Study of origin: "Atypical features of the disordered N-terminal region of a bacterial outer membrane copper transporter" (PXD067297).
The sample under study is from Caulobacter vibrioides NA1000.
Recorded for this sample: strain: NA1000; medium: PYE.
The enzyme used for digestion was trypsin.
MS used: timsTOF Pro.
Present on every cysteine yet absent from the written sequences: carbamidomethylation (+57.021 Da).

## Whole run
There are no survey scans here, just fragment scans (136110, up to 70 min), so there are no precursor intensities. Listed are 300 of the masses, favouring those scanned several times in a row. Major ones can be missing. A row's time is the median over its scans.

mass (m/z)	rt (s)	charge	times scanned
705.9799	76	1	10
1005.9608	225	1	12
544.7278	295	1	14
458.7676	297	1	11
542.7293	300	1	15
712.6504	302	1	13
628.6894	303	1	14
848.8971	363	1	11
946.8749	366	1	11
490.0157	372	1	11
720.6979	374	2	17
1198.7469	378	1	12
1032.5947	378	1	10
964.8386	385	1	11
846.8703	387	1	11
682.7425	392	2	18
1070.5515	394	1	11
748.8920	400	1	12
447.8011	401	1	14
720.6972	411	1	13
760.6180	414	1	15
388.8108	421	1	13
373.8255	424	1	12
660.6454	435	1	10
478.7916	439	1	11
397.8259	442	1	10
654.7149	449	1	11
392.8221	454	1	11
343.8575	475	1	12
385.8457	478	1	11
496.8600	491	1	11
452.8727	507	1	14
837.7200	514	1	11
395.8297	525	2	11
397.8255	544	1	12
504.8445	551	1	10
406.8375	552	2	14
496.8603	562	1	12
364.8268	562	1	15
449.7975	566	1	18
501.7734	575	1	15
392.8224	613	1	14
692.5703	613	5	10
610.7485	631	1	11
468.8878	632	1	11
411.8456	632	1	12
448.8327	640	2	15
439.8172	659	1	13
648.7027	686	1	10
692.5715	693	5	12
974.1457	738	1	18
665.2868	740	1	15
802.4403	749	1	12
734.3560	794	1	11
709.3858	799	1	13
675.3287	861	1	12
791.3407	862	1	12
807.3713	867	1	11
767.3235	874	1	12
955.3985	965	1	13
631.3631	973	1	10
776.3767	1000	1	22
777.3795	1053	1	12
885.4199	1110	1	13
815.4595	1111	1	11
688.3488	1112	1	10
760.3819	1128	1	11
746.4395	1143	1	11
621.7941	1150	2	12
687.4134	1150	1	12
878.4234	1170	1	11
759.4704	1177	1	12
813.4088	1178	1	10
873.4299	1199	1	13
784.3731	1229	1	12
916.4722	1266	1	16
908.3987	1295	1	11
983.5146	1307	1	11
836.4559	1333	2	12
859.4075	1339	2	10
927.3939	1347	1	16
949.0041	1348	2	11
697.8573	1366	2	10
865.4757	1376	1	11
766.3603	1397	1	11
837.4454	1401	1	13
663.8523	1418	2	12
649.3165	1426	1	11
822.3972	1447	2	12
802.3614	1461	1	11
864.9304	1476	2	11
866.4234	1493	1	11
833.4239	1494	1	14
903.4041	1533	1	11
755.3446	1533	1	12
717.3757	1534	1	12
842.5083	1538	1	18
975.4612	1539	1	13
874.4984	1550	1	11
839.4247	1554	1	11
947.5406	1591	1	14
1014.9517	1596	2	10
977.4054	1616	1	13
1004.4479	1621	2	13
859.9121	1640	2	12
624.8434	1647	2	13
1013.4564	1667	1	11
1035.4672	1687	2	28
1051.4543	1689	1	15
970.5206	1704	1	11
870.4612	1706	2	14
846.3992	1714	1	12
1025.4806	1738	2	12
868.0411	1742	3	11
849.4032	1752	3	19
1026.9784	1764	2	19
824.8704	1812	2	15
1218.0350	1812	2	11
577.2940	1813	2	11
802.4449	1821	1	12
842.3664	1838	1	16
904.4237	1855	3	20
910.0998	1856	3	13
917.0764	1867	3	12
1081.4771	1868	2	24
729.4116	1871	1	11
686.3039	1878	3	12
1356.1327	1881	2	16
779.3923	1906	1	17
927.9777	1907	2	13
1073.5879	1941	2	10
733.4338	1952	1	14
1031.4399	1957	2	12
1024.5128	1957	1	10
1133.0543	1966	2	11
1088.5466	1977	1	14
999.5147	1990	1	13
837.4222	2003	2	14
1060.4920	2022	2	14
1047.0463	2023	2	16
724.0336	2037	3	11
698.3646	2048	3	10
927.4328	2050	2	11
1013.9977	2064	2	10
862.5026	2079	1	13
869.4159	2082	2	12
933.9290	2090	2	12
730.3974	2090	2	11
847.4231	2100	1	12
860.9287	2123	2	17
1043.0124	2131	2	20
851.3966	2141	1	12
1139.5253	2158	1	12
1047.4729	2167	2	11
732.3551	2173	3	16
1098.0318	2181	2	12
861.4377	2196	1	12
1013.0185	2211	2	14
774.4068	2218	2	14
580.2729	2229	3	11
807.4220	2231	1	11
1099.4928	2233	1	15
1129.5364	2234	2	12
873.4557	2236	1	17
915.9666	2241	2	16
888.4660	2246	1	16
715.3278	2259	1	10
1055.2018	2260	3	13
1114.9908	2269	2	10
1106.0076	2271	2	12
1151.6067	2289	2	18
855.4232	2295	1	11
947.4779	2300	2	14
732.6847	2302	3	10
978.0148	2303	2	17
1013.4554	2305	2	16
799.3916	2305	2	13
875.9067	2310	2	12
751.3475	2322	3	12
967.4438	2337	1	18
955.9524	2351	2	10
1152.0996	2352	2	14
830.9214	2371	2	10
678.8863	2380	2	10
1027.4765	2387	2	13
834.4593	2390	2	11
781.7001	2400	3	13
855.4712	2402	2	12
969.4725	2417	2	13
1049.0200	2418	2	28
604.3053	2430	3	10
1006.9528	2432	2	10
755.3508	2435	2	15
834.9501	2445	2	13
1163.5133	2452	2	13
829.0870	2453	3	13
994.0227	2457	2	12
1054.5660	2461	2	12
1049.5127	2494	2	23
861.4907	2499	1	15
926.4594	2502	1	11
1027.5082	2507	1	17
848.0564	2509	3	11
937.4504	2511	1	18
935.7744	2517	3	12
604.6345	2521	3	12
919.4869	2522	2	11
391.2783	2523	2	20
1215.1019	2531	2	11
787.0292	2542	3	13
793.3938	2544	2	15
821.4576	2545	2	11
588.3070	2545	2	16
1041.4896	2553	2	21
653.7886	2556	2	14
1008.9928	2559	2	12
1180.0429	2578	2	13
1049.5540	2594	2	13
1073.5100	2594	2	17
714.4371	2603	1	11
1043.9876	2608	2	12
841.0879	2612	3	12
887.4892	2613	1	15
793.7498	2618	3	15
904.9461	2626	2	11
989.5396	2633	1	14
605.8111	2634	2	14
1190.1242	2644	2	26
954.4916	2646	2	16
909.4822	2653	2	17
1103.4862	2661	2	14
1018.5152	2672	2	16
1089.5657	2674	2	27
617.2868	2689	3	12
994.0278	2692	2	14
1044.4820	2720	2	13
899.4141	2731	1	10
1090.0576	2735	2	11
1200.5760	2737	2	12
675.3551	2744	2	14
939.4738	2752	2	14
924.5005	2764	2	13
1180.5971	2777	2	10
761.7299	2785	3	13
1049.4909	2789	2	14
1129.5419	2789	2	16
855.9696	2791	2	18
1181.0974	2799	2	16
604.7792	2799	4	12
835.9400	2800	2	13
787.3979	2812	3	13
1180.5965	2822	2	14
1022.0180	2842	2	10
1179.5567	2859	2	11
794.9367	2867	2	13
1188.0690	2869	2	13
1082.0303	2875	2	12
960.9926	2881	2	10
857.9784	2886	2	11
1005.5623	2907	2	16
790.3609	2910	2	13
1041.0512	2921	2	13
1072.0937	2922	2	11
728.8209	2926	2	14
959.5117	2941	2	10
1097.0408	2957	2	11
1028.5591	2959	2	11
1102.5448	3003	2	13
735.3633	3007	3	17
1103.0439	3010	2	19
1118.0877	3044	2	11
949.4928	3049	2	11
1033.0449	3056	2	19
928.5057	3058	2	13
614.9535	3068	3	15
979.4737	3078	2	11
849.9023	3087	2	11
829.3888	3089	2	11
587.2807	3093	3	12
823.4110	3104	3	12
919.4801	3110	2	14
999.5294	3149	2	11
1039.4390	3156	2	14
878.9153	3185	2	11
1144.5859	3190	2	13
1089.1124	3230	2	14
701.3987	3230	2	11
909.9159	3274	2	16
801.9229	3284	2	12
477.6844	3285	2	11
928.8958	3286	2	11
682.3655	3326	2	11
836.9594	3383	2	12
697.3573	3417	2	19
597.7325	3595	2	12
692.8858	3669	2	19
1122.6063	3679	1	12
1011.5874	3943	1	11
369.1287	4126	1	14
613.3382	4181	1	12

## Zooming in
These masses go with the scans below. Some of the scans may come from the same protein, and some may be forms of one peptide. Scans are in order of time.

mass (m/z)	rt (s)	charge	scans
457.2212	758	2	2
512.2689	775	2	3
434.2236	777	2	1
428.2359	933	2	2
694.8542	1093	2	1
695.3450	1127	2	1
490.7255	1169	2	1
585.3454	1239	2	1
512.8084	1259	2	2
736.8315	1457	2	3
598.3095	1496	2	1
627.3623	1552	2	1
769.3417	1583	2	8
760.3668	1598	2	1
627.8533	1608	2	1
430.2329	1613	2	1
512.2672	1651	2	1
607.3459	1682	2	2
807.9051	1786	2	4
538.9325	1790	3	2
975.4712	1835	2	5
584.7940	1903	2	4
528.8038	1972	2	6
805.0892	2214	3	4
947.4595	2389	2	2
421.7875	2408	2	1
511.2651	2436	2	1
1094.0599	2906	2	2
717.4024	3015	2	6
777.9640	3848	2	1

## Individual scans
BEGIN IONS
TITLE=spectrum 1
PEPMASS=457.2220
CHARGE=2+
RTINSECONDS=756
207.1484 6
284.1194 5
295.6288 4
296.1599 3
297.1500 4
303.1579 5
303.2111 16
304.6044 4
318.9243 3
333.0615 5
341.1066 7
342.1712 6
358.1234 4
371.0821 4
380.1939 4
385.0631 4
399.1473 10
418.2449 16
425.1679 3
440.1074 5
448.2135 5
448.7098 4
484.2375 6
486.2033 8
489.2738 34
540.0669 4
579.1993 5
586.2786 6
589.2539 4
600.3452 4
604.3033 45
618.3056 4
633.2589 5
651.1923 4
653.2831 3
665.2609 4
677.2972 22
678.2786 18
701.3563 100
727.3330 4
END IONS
Explained peaks: 303.2111 is y2, 342.1712 is y6-H2O²⁺, 399.1473 is int PDAD, 418.2449 is y3, 425.1679 is b4, 448.2135 is precursor-H2O²⁺, 448.7098 is precursor-NH3²⁺, 489.2738 is y4, 604.3033 is y5, 701.3563 is y6
Top hit: [Gln->pyro-Glu]-QTPDADKR [0.99]

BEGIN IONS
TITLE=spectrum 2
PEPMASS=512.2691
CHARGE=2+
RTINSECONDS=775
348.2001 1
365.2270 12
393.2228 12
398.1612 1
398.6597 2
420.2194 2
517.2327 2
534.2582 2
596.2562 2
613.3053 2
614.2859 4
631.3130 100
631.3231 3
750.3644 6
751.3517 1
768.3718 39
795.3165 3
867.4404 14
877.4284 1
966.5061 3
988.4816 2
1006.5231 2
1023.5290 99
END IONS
Explained peaks: 365.2270 is a4, 393.2228 is b4, 420.2194 is y4, 517.2327 is y5-NH3, 534.2582 is y5, 613.3053 is y6-H2O, 614.2859 is y6-NH3, 631.3130 is y6, 750.3644 is y7-H2O, 751.3517 is y7-NH3, 768.3718 is y7, 867.4404 is y8, 966.5061 is y9, 1023.5290 is precursor
Top hit: GVVHPNTGSR [0.99]

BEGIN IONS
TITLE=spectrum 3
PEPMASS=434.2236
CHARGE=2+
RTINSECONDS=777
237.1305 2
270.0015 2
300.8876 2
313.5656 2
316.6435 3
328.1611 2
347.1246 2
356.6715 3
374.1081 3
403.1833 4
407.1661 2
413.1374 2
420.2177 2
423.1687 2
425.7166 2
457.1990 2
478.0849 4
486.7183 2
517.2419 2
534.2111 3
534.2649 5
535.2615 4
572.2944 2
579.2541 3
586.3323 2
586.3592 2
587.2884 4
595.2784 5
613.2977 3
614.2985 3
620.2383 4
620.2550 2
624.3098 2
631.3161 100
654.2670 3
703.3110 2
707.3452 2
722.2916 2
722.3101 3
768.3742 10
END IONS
Compared with scan 2, the neutral mass is about 156.09 Da lighter. The peaks in common include scan 2's y4, y5, y6 and y7. Shifted by that mass: scan 2's b4 to 237.1305 (b2 here).
Explained peaks: 237.1305 is b2, 420.2177 is y4, 425.7166 is precursor-NH3²⁺, 517.2419 is y5-NH3, 534.2649 is y5, 613.2977 is y6-H2O, 614.2985 is y6-NH3, 631.3161 is y6, 768.3742 is y7
Top hit: VHPNTGSR [0.95]

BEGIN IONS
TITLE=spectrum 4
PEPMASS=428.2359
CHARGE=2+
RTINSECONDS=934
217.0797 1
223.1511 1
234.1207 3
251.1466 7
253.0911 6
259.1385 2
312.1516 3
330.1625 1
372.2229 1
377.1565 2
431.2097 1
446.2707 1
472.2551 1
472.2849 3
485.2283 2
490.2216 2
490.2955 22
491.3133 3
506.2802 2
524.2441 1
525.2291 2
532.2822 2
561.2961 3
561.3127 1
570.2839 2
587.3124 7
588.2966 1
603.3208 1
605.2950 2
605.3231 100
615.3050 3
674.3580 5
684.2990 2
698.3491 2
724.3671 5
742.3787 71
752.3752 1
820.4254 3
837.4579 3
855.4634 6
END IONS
Explained peaks: 217.0797 is int DT, 223.1511 is a2, 251.1466 is b2, 253.0911 is int HD, 259.1385 is y2-NH3, 312.1516 is int DTL-H2O, 330.1625 is int DTL, 372.2229 is y3-NH3, 431.2097 is int DTLT, 472.2849 is y4-H2O, 490.2955 is y4, 587.3124 is y5-H2O, 588.2966 is y5-NH3, 605.3231 is y5, 724.3671 is y6-H2O, 742.3787 is y6, 855.4634 is precursor
Top hit: IHDTLTR [0.99]

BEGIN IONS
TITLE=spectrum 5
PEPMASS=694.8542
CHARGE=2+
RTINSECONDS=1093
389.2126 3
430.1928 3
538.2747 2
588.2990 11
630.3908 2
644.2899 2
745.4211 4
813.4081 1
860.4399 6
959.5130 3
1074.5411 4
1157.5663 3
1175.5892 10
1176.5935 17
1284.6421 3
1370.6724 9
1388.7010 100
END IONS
Explained peaks: 389.2126 is y3, 430.1928 is b4, 588.2990 is y10²⁺, 630.3908 is y5, 644.2899 is b6, 745.4211 is y6, 860.4399 is y7, 959.5130 is y8, 1074.5411 is y9, 1157.5663 is y10-H2O, 1175.5892 is y10, 1388.7010 is precursor
Top hit: NVTDVDDKINQK [0.99]

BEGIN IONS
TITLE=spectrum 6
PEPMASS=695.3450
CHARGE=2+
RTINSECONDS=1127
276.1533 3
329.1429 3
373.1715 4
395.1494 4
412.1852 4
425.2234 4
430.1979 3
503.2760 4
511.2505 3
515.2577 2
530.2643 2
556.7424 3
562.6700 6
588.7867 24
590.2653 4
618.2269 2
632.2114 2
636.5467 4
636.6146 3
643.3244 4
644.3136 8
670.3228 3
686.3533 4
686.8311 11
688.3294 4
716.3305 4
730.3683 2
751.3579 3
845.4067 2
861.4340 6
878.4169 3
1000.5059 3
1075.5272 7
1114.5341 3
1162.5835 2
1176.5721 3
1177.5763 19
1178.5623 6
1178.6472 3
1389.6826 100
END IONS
Relative to scan 5, this peptide measures about 0.98 Da heavier. The peaks in common include scan 5's b4. Shifted by that mass, divided by the ion's charge: that scan's y7 to 861.4340, y9 to 1075.5272, y10 to 1176.5721, y10²⁺ to 588.7867.
Explained peaks: 276.1533 is y2, 373.1715 is y3-NH3, 412.1852 is b4-H2O, 430.1979 is b4, 503.2760 is y4, 511.2505 is b5-H2O, 588.7867 is y10²⁺, 686.3533 is precursor-H2O²⁺, 686.8311 is precursor-NH3²⁺, 861.4340 is y7, 1000.5059 is b9, 1075.5272 is y9, 1114.5341 is b10, 1176.5721 is y10, 1389.6826 is precursor
Top hit: NVTDVDDKINQ[Deamidated]K [0.98]

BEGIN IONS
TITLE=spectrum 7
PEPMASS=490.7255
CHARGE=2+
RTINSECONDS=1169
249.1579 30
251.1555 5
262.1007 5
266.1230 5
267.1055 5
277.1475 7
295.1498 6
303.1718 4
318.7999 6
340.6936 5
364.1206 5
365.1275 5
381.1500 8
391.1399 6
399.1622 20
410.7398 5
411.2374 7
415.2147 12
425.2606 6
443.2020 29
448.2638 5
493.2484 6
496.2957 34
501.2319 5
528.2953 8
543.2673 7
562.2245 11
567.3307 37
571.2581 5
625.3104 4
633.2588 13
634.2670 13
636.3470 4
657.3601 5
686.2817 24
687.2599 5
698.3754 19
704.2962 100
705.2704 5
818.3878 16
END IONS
Explained peaks: 249.1579 is a2, 262.1007 is y2, 266.1230 is int HQ, 381.1500 is y3-H2O, 399.1622 is y3, 443.2020 is int AAYH, 562.2245 is y4, 633.2588 is y5, 686.2817 is y6-H2O, 687.2599 is y6-NH3, 704.2962 is y6
Top hit: YLAAYHQD [0.99]

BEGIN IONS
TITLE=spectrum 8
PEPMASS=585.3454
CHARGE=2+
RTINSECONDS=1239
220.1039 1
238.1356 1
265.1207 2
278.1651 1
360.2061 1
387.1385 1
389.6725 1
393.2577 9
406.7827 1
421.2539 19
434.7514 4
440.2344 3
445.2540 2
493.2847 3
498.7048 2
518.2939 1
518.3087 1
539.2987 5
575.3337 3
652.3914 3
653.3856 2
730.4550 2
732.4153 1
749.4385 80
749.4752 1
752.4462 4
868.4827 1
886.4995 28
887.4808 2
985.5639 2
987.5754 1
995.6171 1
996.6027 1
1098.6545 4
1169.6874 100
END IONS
Explained peaks: 393.2577 is a4, 421.2539 is b4, 440.2344 is y4, 493.2847 is y9²⁺, 518.3087 is b5, 539.2987 is y5, 652.3914 is y6, 730.4550 is b7, 732.4153 is y7-NH3, 749.4385 is y7, 886.4995 is y8, 985.5639 is y9, 1098.6545 is y10, 1169.6874 is precursor
Top hit: AIVHPLVGAHR [0.99]

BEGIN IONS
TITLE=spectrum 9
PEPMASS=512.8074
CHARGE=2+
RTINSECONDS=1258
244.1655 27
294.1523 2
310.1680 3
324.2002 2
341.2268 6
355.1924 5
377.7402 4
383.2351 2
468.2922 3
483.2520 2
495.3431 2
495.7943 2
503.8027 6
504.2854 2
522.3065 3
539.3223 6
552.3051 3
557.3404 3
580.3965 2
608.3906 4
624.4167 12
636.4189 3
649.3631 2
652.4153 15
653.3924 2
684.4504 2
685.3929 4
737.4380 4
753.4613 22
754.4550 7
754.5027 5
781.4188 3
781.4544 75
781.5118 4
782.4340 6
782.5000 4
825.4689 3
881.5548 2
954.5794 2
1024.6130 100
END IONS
Explained peaks: 244.1655 is y2, 324.2002 is b3-NH3, 341.2268 is b3, 355.1924 is y3-H2O, 468.2922 is y8-H2O²⁺, 503.8027 is precursor-H2O²⁺, 522.3065 is b5-NH3, 539.3223 is b5, 624.4167 is a6, 652.4153 is b6, 753.4613 is a7, 781.4544 is b7, 1024.6130 is precursor
Top hit: ALRPTLEPK [0.95]

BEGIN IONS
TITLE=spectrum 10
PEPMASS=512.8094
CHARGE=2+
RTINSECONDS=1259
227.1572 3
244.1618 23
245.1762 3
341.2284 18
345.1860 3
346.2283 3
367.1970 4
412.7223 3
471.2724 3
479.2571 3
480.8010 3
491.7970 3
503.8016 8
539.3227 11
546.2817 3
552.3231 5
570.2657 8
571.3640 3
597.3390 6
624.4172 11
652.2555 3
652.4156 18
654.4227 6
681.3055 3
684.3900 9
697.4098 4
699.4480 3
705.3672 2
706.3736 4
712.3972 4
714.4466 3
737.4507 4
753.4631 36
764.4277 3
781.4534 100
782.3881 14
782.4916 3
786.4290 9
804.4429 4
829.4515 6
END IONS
Same precursor as scan 9 and at about the same time. The peaks in common include scan 9's b3, b5, b6, b7 and y2.
Explained peaks: 244.1618 is y2, 341.2284 is b3, 503.8016 is precursor-H2O²⁺, 539.3227 is b5, 624.4172 is a6, 652.4156 is b6, 684.3900 is y6, 753.4631 is a7, 764.4277 is b7-NH3, 781.4534 is b7
Top hit: ALRPTLEPK [0.95]

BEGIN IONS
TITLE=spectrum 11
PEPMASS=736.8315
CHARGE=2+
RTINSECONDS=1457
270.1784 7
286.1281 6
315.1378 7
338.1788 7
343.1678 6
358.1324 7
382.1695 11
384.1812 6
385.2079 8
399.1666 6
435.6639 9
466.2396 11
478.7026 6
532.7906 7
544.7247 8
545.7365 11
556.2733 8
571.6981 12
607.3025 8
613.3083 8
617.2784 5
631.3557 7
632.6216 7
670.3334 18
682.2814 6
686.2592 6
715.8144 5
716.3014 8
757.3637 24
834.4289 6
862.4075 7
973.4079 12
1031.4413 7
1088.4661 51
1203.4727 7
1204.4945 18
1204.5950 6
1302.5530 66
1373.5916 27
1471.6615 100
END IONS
Explained peaks: 270.1784 is b3, 338.1788 is y2, 385.2079 is b4, 466.2396 is y3, 478.7026 is y8-H2O²⁺, 544.7247 is y10²⁺, 556.2733 is b7, 613.3083 is y4, 670.3334 is y5, 716.3014 is b8, 757.3637 is y6, 1031.4413 is y9, 1088.4661 is y10, 1203.4727 is y11, 1302.5530 is y12, 1373.5916 is y13
Top hit: VAVDGGGCSGFQYR [0.99]

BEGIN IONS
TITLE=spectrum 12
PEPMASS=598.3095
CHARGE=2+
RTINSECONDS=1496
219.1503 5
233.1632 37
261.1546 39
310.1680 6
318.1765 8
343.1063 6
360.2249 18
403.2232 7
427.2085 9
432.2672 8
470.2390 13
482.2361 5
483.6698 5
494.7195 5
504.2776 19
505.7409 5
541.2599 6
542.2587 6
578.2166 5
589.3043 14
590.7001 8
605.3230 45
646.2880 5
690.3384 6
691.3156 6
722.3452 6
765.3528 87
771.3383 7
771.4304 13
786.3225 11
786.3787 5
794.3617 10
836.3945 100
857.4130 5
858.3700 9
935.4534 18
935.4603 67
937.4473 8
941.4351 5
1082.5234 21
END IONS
Explained peaks: 233.1632 is a2, 261.1546 is b2, 360.2249 is b3, 403.2232 is y5, 504.2776 is y6, 589.3043 is precursor-H2O²⁺, 605.3230 is y7, 765.3528 is y8, 836.3945 is y9, 935.4603 is y10, 1082.5234 is y11
Top hit: LFVACTTGAGAK [0.99]

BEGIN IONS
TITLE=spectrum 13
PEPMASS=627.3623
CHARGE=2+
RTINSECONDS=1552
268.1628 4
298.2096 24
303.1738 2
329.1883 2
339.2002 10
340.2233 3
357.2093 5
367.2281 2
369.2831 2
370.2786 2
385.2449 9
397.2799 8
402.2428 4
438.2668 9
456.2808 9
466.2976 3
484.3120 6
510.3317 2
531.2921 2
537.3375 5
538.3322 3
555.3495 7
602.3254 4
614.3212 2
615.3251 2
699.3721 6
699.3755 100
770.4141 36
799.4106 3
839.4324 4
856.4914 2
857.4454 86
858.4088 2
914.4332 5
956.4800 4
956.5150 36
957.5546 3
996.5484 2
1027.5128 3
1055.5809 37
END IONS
Explained peaks: 298.2096 is b3, 303.1738 is y2, 357.2093 is int VVSA, 369.2831 is a4, 385.2449 is int VVVS, 397.2799 is b4, 402.2428 is y3, 466.2976 is b5-H2O, 484.3120 is b5, 531.2921 is y4, 537.3375 is b6-H2O, 555.3495 is b6, 602.3254 is y5, 699.3755 is y6, 770.4141 is y7, 839.4324 is y8-H2O, 857.4454 is y8, 956.5150 is y9, 1055.5809 is y10
Top hit: VVVVSAPAEVQR [0.99]

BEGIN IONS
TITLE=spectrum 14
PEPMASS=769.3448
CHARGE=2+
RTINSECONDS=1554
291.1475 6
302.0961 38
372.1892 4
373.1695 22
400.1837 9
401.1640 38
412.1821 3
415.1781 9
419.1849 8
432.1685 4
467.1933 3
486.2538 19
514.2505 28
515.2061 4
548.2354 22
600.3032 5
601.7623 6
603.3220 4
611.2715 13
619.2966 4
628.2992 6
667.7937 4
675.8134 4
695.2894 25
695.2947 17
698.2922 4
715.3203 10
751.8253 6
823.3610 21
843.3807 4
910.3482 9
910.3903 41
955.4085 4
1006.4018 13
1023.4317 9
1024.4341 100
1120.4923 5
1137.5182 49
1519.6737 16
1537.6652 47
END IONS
Explained peaks: 372.1892 is a4, 400.1837 is b4, 412.1821 is y6²⁺, 419.1849 is y3, 548.2354 is y4, 675.8134 is y11²⁺, 695.2947 is y5, 823.3610 is y6, 910.3903 is y7, 1024.4341 is y8, 1120.4923 is y9-NH3, 1137.5182 is y9
Top hit: GENVINSQFEEDR selected as M+1 [0.90]

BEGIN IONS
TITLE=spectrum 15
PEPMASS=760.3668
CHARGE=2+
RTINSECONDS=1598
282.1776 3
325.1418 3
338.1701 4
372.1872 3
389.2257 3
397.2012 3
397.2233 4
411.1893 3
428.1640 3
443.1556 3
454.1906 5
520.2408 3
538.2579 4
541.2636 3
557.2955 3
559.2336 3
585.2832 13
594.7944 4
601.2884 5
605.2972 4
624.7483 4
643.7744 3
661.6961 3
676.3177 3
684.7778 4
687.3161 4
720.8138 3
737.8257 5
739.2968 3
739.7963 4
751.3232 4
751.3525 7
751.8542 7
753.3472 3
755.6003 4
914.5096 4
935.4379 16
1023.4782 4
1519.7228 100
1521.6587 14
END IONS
Explained peaks: 282.1776 is b3, 397.2012 is b4, 411.1893 is y8-NH3²⁺, 585.2832 is b6, 676.3177 is y13²⁺, 751.3525 is y7, 751.8542 is precursor-NH3²⁺, 935.4379 is y9
Top hit: PAIDTSPSFSPDGTK [0.75]

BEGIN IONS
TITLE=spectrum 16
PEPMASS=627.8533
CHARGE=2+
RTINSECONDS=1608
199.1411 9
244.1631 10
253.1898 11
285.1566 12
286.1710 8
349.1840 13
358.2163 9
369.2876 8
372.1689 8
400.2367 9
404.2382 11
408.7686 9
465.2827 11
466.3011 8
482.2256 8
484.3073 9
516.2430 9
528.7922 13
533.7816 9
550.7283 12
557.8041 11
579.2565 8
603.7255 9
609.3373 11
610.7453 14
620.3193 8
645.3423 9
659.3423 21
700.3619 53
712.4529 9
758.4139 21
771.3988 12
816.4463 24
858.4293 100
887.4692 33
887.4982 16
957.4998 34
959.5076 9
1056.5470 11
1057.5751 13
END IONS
Against scan 13, the neutral mass is about 0.98 Da heavier. The peaks in common include scan 13's b5. Shifted by that mass: that scan's y6 to 700.3619, y7 to 771.3988, y8 to 858.4293, y9 to 957.4998.
Explained peaks: 199.1411 is b2, 466.3011 is b5-H2O, 484.3073 is b5, 528.7922 is y10²⁺, 700.3619 is y6, 771.3988 is y7, 858.4293 is y8, 957.4998 is y9
Top hit: VVVVSAPAEVQ[Deamidated]R [0.85]

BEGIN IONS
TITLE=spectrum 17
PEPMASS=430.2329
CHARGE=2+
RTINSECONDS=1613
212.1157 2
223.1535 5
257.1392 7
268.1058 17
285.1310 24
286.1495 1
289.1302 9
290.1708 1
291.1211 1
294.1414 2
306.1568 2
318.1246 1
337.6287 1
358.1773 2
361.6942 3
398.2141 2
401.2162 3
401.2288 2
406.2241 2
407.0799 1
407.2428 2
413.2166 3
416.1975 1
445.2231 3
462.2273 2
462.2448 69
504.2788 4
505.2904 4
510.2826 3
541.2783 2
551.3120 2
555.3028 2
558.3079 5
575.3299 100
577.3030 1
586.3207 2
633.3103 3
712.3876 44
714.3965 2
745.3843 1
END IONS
Explained peaks: 257.1392 is a2, 285.1310 is b2, 289.1302 is y2-NH3, 306.1568 is y2, 398.2141 is b3, 401.2162 is int IGVM, 445.2231 is y4-NH3, 462.2448 is y4, 558.3079 is y5-NH3, 575.3299 is y5, 712.3876 is y6
Top hit: FHIGVMR [0.95]

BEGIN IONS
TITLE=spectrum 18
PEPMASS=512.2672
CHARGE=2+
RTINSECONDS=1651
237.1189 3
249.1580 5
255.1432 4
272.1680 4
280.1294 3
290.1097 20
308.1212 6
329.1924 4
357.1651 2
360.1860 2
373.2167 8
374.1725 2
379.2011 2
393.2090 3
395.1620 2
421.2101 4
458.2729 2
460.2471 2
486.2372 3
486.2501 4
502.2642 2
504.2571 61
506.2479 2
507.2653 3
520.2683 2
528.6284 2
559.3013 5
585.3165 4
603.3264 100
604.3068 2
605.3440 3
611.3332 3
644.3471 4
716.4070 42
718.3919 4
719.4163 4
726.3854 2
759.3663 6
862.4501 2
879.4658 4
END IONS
Explained peaks: 255.1432 is y2-NH3, 272.1680 is y2, 280.1294 is a3, 290.1097 is b3-H2O, 308.1212 is b3, 373.2167 is y3, 393.2090 is a4, 421.2101 is b4, 486.2501 is y4-H2O, 502.2642 is b5-H2O, 504.2571 is y4, 520.2683 is b5, 585.3165 is y5-H2O, 603.3264 is y5, 716.4070 is y6, 862.4501 is y7-NH3, 879.4658 is y7
Top hit: GSYIVMTPR [0.99]

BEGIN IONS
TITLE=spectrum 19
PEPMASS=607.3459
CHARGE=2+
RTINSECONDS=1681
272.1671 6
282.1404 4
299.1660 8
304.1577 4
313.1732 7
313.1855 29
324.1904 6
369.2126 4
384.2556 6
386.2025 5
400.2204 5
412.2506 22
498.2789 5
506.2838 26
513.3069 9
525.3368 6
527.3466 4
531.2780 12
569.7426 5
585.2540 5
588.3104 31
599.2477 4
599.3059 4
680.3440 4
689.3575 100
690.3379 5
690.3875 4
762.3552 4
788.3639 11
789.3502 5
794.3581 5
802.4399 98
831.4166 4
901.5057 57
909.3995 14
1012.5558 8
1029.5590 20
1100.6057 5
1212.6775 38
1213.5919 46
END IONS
Explained peaks: 304.1577 is y2, 313.1855 is b3, 384.2556 is a4, 386.2025 is int ITGN, 400.2204 is y3-NH3, 412.2506 is b4, 506.2838 is y9-H2O²⁺, 525.3368 is b5, 531.2780 is y4, 588.3104 is y5, 689.3575 is y6, 802.4399 is y7, 901.5057 is y8, 1012.5558 is y9-NH3, 1029.5590 is y9, 1100.6057 is y10
Top hit: IAQVITGNLER [0.99]

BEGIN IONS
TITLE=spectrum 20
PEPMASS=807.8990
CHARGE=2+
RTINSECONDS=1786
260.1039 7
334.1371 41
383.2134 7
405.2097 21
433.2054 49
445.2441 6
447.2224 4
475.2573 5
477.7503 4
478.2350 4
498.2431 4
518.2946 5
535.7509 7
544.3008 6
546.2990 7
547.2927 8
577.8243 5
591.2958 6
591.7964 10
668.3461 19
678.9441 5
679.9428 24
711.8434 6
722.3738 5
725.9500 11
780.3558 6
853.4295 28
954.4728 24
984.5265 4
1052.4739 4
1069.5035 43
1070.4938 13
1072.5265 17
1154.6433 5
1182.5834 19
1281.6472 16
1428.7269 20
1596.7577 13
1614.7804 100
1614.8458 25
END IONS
Explained peaks: 334.1371 is b3, 383.2134 is y3, 405.2097 is a4, 433.2054 is b4, 475.2573 is int DFVI, 477.7503 is y9²⁺, 498.2431 is y4, 518.2946 is a5, 546.2990 is b5, 591.7964 is y11²⁺, 668.3461 is y6, 711.8434 is b14-H2O²⁺, 853.4295 is y8, 954.4728 is y9, 1052.4739 is y10-NH3, 1069.5035 is y10, 1182.5834 is y11, 1281.6472 is y12, 1428.7269 is y13, 1614.7804 is precursor
Top hit: ADFVIDTGQGLDHAR [0.99]

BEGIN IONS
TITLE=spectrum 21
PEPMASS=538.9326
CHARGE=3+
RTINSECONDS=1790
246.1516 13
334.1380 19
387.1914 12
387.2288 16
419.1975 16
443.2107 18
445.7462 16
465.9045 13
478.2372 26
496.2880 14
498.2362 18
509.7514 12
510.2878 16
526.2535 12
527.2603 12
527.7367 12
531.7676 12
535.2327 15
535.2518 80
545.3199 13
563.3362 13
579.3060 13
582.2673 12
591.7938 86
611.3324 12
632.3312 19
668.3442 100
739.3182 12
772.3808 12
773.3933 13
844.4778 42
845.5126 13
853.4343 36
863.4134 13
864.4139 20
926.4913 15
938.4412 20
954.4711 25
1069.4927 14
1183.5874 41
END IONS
The same neutral mass as scan 20, at another charge and at about the same time. The peaks in common include scan 20's b3, y4, y6, y8, y9, y10 and y11²⁺.
Explained peaks: 246.1516 is y2, 334.1380 is b3, 498.2362 is y4, 526.2535 is y10-H2O²⁺, 535.2518 is y10²⁺, 591.7938 is y11²⁺, 611.3324 is y5, 632.3312 is y12-H2O²⁺, 668.3442 is y6, 772.3808 is y14²⁺, 853.4343 is y8, 954.4711 is y9, 1069.4927 is y10
Top hit: ADFVIDTGQGLDHAR [0.99]

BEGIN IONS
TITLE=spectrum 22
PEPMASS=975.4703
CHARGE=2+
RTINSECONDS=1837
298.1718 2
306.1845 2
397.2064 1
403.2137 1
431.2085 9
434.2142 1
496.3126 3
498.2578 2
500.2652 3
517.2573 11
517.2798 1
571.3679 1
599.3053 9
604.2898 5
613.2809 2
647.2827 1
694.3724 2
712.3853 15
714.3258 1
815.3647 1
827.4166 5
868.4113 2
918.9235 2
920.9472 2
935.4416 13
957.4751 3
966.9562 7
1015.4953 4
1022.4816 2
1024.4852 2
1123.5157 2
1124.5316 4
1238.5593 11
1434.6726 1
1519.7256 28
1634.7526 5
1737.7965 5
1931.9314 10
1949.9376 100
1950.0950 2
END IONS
Explained peaks: 298.1718 is b3-H2O, 397.2064 is int DPAI, 431.2085 is b4, 498.2578 is int PAIDT, 517.2573 is y5, 599.3053 is b6, 604.2898 is y6, 694.3724 is b7-H2O, 712.3853 is b7, 827.4166 is b8, 868.4113 is y17²⁺, 918.9235 is y18²⁺, 935.4416 is y9, 966.9562 is precursor-NH3²⁺, 1015.4953 is b10, 1022.4816 is y10, 1123.5157 is y11, 1238.5593 is y12, 1519.7256 is y15, 1634.7526 is y16, 1949.9376 is precursor
Top hit: ITTDPAIDTSPSFSPDGTK [0.99]

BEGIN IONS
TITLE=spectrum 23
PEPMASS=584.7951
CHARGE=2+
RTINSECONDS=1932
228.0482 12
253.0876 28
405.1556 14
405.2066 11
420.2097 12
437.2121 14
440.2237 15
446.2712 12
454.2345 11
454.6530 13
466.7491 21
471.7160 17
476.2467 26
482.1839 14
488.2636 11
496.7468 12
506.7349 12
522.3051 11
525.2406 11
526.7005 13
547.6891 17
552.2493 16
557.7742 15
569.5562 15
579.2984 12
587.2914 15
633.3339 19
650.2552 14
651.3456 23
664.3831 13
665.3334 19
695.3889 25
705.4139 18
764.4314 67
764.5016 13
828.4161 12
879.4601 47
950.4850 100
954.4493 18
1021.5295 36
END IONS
Explained peaks: 405.1556 is y4, 437.2121 is int LDHA, 440.2237 is b8²⁺, 466.7491 is b9-H2O²⁺, 633.3339 is b6-H2O, 651.3456 is b6, 764.4314 is b7, 879.4601 is b8, 950.4850 is b9, 954.4493 is y9, 1021.5295 is b10
Top hit: TLLDHAIDAAE [0.99]

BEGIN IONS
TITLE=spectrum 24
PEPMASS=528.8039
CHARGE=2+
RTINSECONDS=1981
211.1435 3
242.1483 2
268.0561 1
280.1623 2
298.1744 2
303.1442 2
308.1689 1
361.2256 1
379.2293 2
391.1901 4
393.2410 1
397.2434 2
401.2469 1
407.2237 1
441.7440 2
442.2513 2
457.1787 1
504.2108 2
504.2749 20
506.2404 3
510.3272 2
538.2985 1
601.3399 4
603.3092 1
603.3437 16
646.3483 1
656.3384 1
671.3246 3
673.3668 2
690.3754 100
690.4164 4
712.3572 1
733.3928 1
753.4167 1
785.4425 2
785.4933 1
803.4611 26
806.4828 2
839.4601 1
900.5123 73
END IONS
Explained peaks: 211.1435 is int PI, 280.1623 is int PIS-H2O, 298.1744 is int PIS, 391.1901 is y3, 397.2434 is int VPIS, 504.2749 is y4, 510.3272 is int PISVI, 603.3437 is y5, 690.3754 is y6, 785.4425 is y7-H2O, 803.4611 is y7, 900.5123 is y8
Top hit: GVPISVITDR [0.99]

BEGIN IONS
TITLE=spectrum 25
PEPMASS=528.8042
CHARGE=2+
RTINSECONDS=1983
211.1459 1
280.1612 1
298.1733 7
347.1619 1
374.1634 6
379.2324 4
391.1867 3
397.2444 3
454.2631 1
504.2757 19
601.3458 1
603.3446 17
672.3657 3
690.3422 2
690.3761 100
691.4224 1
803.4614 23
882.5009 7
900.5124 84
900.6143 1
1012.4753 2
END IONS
The same precursor as scan 24 and at about the same time. Recurring here: that scan's y4, y5, y6, y7 and y8.
Explained peaks: 298.1733 is int PIS, 374.1634 is y3-NH3, 397.2444 is int VPIS, 454.2631 is b5, 504.2757 is y4, 603.3446 is y5, 672.3657 is y6-H2O, 690.3761 is y6, 803.4614 is y7, 900.5124 is y8
Top hit: GVPISVITDR [0.99]

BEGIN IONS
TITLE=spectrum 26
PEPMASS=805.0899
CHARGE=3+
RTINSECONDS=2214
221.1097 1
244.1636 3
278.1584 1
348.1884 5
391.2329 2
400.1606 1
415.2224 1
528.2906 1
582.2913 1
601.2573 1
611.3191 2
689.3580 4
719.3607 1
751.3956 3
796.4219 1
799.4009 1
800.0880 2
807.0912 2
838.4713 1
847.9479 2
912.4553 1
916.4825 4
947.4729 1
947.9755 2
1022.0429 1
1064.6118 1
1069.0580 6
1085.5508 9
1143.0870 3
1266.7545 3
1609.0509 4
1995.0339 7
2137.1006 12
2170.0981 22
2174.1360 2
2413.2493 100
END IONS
Explained peaks: 244.1636 is y2, 348.1884 is b3, 582.2913 is b5, 601.2573 is b11-H2O²⁺, 689.3580 is y19³⁺, 719.3607 is b6, 799.4009 is precursor-NH3³⁺, 847.9479 is y16²⁺, 916.4825 is y17²⁺, 1064.6118 is y10-NH3, 1069.0580 is y20²⁺, 1085.5508 is b20²⁺, 1995.0339 is y18, 2137.1006 is y20, 2170.0981 is b20, 2413.2493 is precursor
Top hit: YLAAYHQDADALGALRPTLEPK [0.90]

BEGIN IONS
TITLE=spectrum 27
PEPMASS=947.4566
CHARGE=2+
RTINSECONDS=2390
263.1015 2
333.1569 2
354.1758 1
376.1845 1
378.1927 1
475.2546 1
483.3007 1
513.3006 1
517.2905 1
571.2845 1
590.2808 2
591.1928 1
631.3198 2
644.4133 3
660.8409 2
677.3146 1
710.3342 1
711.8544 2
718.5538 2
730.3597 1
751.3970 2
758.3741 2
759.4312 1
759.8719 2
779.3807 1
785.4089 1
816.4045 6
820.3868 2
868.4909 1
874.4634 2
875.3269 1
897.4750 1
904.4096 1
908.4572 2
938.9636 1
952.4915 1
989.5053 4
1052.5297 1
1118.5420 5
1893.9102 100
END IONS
Explained peaks: 263.1015 is b2, 376.1845 is b3, 475.2546 is b4, 590.2808 is b5, 644.4133 is y5, 677.3146 is b6, 710.3342 is y12²⁺, 758.3741 is b7-H2O, 759.4312 is y6, 759.8719 is y13²⁺, 816.4045 is y14²⁺, 874.4634 is y7, 989.5053 is y8, 1118.5420 is y9, 1893.9102 is precursor
Top hit: FDLVDSVEDDDLKVER [0.99]

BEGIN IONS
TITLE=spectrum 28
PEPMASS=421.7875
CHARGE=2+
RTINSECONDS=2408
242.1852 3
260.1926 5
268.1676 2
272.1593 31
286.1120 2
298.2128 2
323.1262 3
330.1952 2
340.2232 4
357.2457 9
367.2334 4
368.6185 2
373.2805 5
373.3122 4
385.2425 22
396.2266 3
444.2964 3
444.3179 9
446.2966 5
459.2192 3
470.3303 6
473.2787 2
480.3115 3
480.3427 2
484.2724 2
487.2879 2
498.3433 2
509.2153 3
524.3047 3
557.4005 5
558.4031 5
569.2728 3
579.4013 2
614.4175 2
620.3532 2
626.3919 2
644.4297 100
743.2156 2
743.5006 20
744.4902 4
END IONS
Explained peaks: 242.1852 is y2-H2O, 260.1926 is y2, 268.1676 is b3-H2O, 272.1593 is int SLA, 298.2128 is int LAL, 373.2805 is y3, 385.2425 is int SLAL, 444.3179 is y4, 557.4005 is y5, 644.4297 is y6, 743.5006 is y7
Top hit: VVSLALLK [0.99]

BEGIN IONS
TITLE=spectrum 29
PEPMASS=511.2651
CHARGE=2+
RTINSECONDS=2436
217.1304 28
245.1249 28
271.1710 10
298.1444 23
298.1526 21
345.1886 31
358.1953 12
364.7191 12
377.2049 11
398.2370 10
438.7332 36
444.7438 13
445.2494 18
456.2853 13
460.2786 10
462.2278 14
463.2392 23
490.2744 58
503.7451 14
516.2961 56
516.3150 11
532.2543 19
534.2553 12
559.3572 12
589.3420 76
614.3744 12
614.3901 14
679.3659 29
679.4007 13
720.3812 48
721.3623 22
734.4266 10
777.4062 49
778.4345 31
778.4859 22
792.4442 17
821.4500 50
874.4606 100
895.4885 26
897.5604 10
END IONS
Explained peaks: 217.1304 is a2, 245.1249 is b2, 490.2744 is y4, 532.2543 is b5, 589.3420 is y5, 720.3812 is y6, 777.4062 is y7, 874.4606 is y8
Top hit: FPGMVFAPR [0.99]

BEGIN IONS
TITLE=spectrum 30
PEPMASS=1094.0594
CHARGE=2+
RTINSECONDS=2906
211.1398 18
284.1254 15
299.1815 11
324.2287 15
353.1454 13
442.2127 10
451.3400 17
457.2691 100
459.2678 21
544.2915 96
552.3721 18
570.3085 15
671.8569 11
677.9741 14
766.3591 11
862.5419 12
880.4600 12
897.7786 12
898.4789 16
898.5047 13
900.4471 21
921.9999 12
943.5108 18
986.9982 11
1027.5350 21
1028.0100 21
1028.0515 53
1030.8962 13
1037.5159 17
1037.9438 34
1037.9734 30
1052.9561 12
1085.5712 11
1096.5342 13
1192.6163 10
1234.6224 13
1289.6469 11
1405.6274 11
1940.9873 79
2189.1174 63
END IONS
Explained peaks: 284.1254 is int DPA, 324.2287 is int PLL, 457.2691 is y4, 544.2915 is y5, 880.4600 is y8-H2O, 898.4789 is y8, 1027.5350 is b20²⁺, 1037.5159 is y20²⁺, 1289.6469 is b13, 1940.9873 is b19
Top hit: ILRPAAYSGSASDPAWSPLLD [0.90]

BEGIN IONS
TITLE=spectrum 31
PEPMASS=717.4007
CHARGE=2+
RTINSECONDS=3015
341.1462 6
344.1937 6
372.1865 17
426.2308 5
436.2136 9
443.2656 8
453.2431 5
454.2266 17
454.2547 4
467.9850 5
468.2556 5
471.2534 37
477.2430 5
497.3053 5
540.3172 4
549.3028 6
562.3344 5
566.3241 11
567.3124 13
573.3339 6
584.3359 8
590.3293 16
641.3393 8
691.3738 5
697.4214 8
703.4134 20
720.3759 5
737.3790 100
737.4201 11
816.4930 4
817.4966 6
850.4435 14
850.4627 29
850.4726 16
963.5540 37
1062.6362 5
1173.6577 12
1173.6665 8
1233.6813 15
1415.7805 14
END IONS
Explained peaks: 344.1937 is a4, 372.1865 is b4, 453.2431 is b5-H2O, 454.2266 is b5-NH3, 471.2534 is b5, 477.2430 is int IPHE, 566.3241 is b6-H2O, 567.3124 is b6-NH3, 584.3359 is b6, 590.3293 is int PHELL, 697.4214 is b7, 737.3790 is y6, 850.4627 is y7, 963.5540 is y8, 1173.6665 is b11, 1233.6813 is y11
Top hit: SLGNVIIPHELLE [0.99]

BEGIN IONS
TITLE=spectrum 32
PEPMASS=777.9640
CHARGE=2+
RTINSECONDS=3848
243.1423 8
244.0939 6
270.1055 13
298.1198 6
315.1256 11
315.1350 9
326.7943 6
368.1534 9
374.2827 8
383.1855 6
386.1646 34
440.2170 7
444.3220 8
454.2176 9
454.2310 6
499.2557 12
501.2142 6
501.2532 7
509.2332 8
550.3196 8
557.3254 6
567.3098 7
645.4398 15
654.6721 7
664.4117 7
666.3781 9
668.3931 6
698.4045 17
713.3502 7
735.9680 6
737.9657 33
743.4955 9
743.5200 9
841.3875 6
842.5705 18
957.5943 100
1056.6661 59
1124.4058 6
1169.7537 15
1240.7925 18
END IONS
Explained peaks: 244.0939 is b3, 315.1256 is b4, 368.1534 is b5-H2O, 386.1646 is b5, 444.3220 is y4, 499.2557 is b6, 713.3502 is b8, 743.4955 is y7, 842.5705 is y8, 957.5943 is y9, 1056.6661 is y10, 1169.7537 is y11, 1240.7925 is y12
Top hit: DGAAALVDVVSLALLK [0.90]

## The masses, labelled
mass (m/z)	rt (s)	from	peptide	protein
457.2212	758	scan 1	[Gln->pyro-Glu]-QTPDADKR	coaE
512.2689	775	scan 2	GVVHPNTGSR	rpsT
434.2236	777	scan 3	VHPNTGSR	rpsT
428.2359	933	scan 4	IHDTLTR	cysS
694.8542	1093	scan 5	NVTDVDDKINQK	cysS
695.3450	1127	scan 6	NVTDVDDKINQ[Deamidated]K	cysS
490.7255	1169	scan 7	YLAAYHQD	cysS
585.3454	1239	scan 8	AIVHPLVGAHR	coaE
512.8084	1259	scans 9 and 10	ALRPTLEPK	cysS
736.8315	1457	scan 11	VAVDGGGCSGFQYR	HesB protein family (A0A0H3C9R3)
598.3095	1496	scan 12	LFVACTTGAGAK	NAD(P)H-quinone reductase (A0A0H3C4P7)
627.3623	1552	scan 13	VVVVSAPAEVQR	coaE
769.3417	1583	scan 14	GENVINSQFEEDR selected as M+1	rplI
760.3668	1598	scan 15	PAIDTSPSFSPDGTK (uncertain)	tolB, if the peptide is right
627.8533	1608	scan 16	VVVVSAPAEVQ[Deamidated]R	coaE
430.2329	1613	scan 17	FHIGVMR	tolB
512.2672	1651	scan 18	GSYIVMTPR	tolB
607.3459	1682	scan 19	IAQVITGNLER	tolB
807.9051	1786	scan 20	ADFVIDTGQGLDHAR	coaE
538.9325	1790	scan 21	ADFVIDTGQGLDHAR	coaE
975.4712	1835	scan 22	ITTDPAIDTSPSFSPDGTK	tolB
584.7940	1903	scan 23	TLLDHAIDAAE	glmU
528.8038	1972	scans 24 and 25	GVPISVITDR	cysS
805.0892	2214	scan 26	YLAAYHQDADALGALRPTLEPK	cysS
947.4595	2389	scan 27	FDLVDSVEDDDLKVER	HesB protein family (A0A0H3C9R3)
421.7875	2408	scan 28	VVSLALLK	HesB protein family (A0A0H3C9R3)
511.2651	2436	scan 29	FPGMVFAPR	tolB
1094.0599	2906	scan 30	ILRPAAYSGSASDPAWSPLLD	tolB
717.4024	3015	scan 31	SLGNVIIPHELLE	cysS
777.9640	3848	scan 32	DGAAALVDVVSLALLK	HesB protein family (A0A0H3C9R3)

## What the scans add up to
- Scans 1, 8, 13, 16, 20 and 21: 4 peptides of Dephospho-CoA kinase (coaE, P58100). These scans cover residues 83-93, 127-138, 159-166 and 169-183 of its 199 residues.
- Scans 2 and 3: 2 peptides of Small ribosomal subunit protein bS20 (rpsT, B8GWW4). These scans cover residues 65-74 of its 91 residues.
- Scans 4, 5, 6, 7, 9, 10, 24, 25, 26 and 31: 7 peptides of Cysteine--tRNA ligase (cysS, B8GZS3). These scans cover residues 5-11, 69-80, 85-116 and 273-285 of its 463 residues.
- Scans 11, 27, 28 and 32: 4 peptides of HesB protein family (CCNA_02088, A0A0H3C9R3). These scans cover residues 31-76 of its 110 residues.
- Scans 17, 18, 19, 22, 29 and 30: 6 peptides of Tol-Pal system protein TolB (tolB, Q9A3H4). These scans cover residues 55-65, 199-207, 243-251, 284-302, 357-363 and 412-432 of its 432 residues. Scan 15 may belong here too.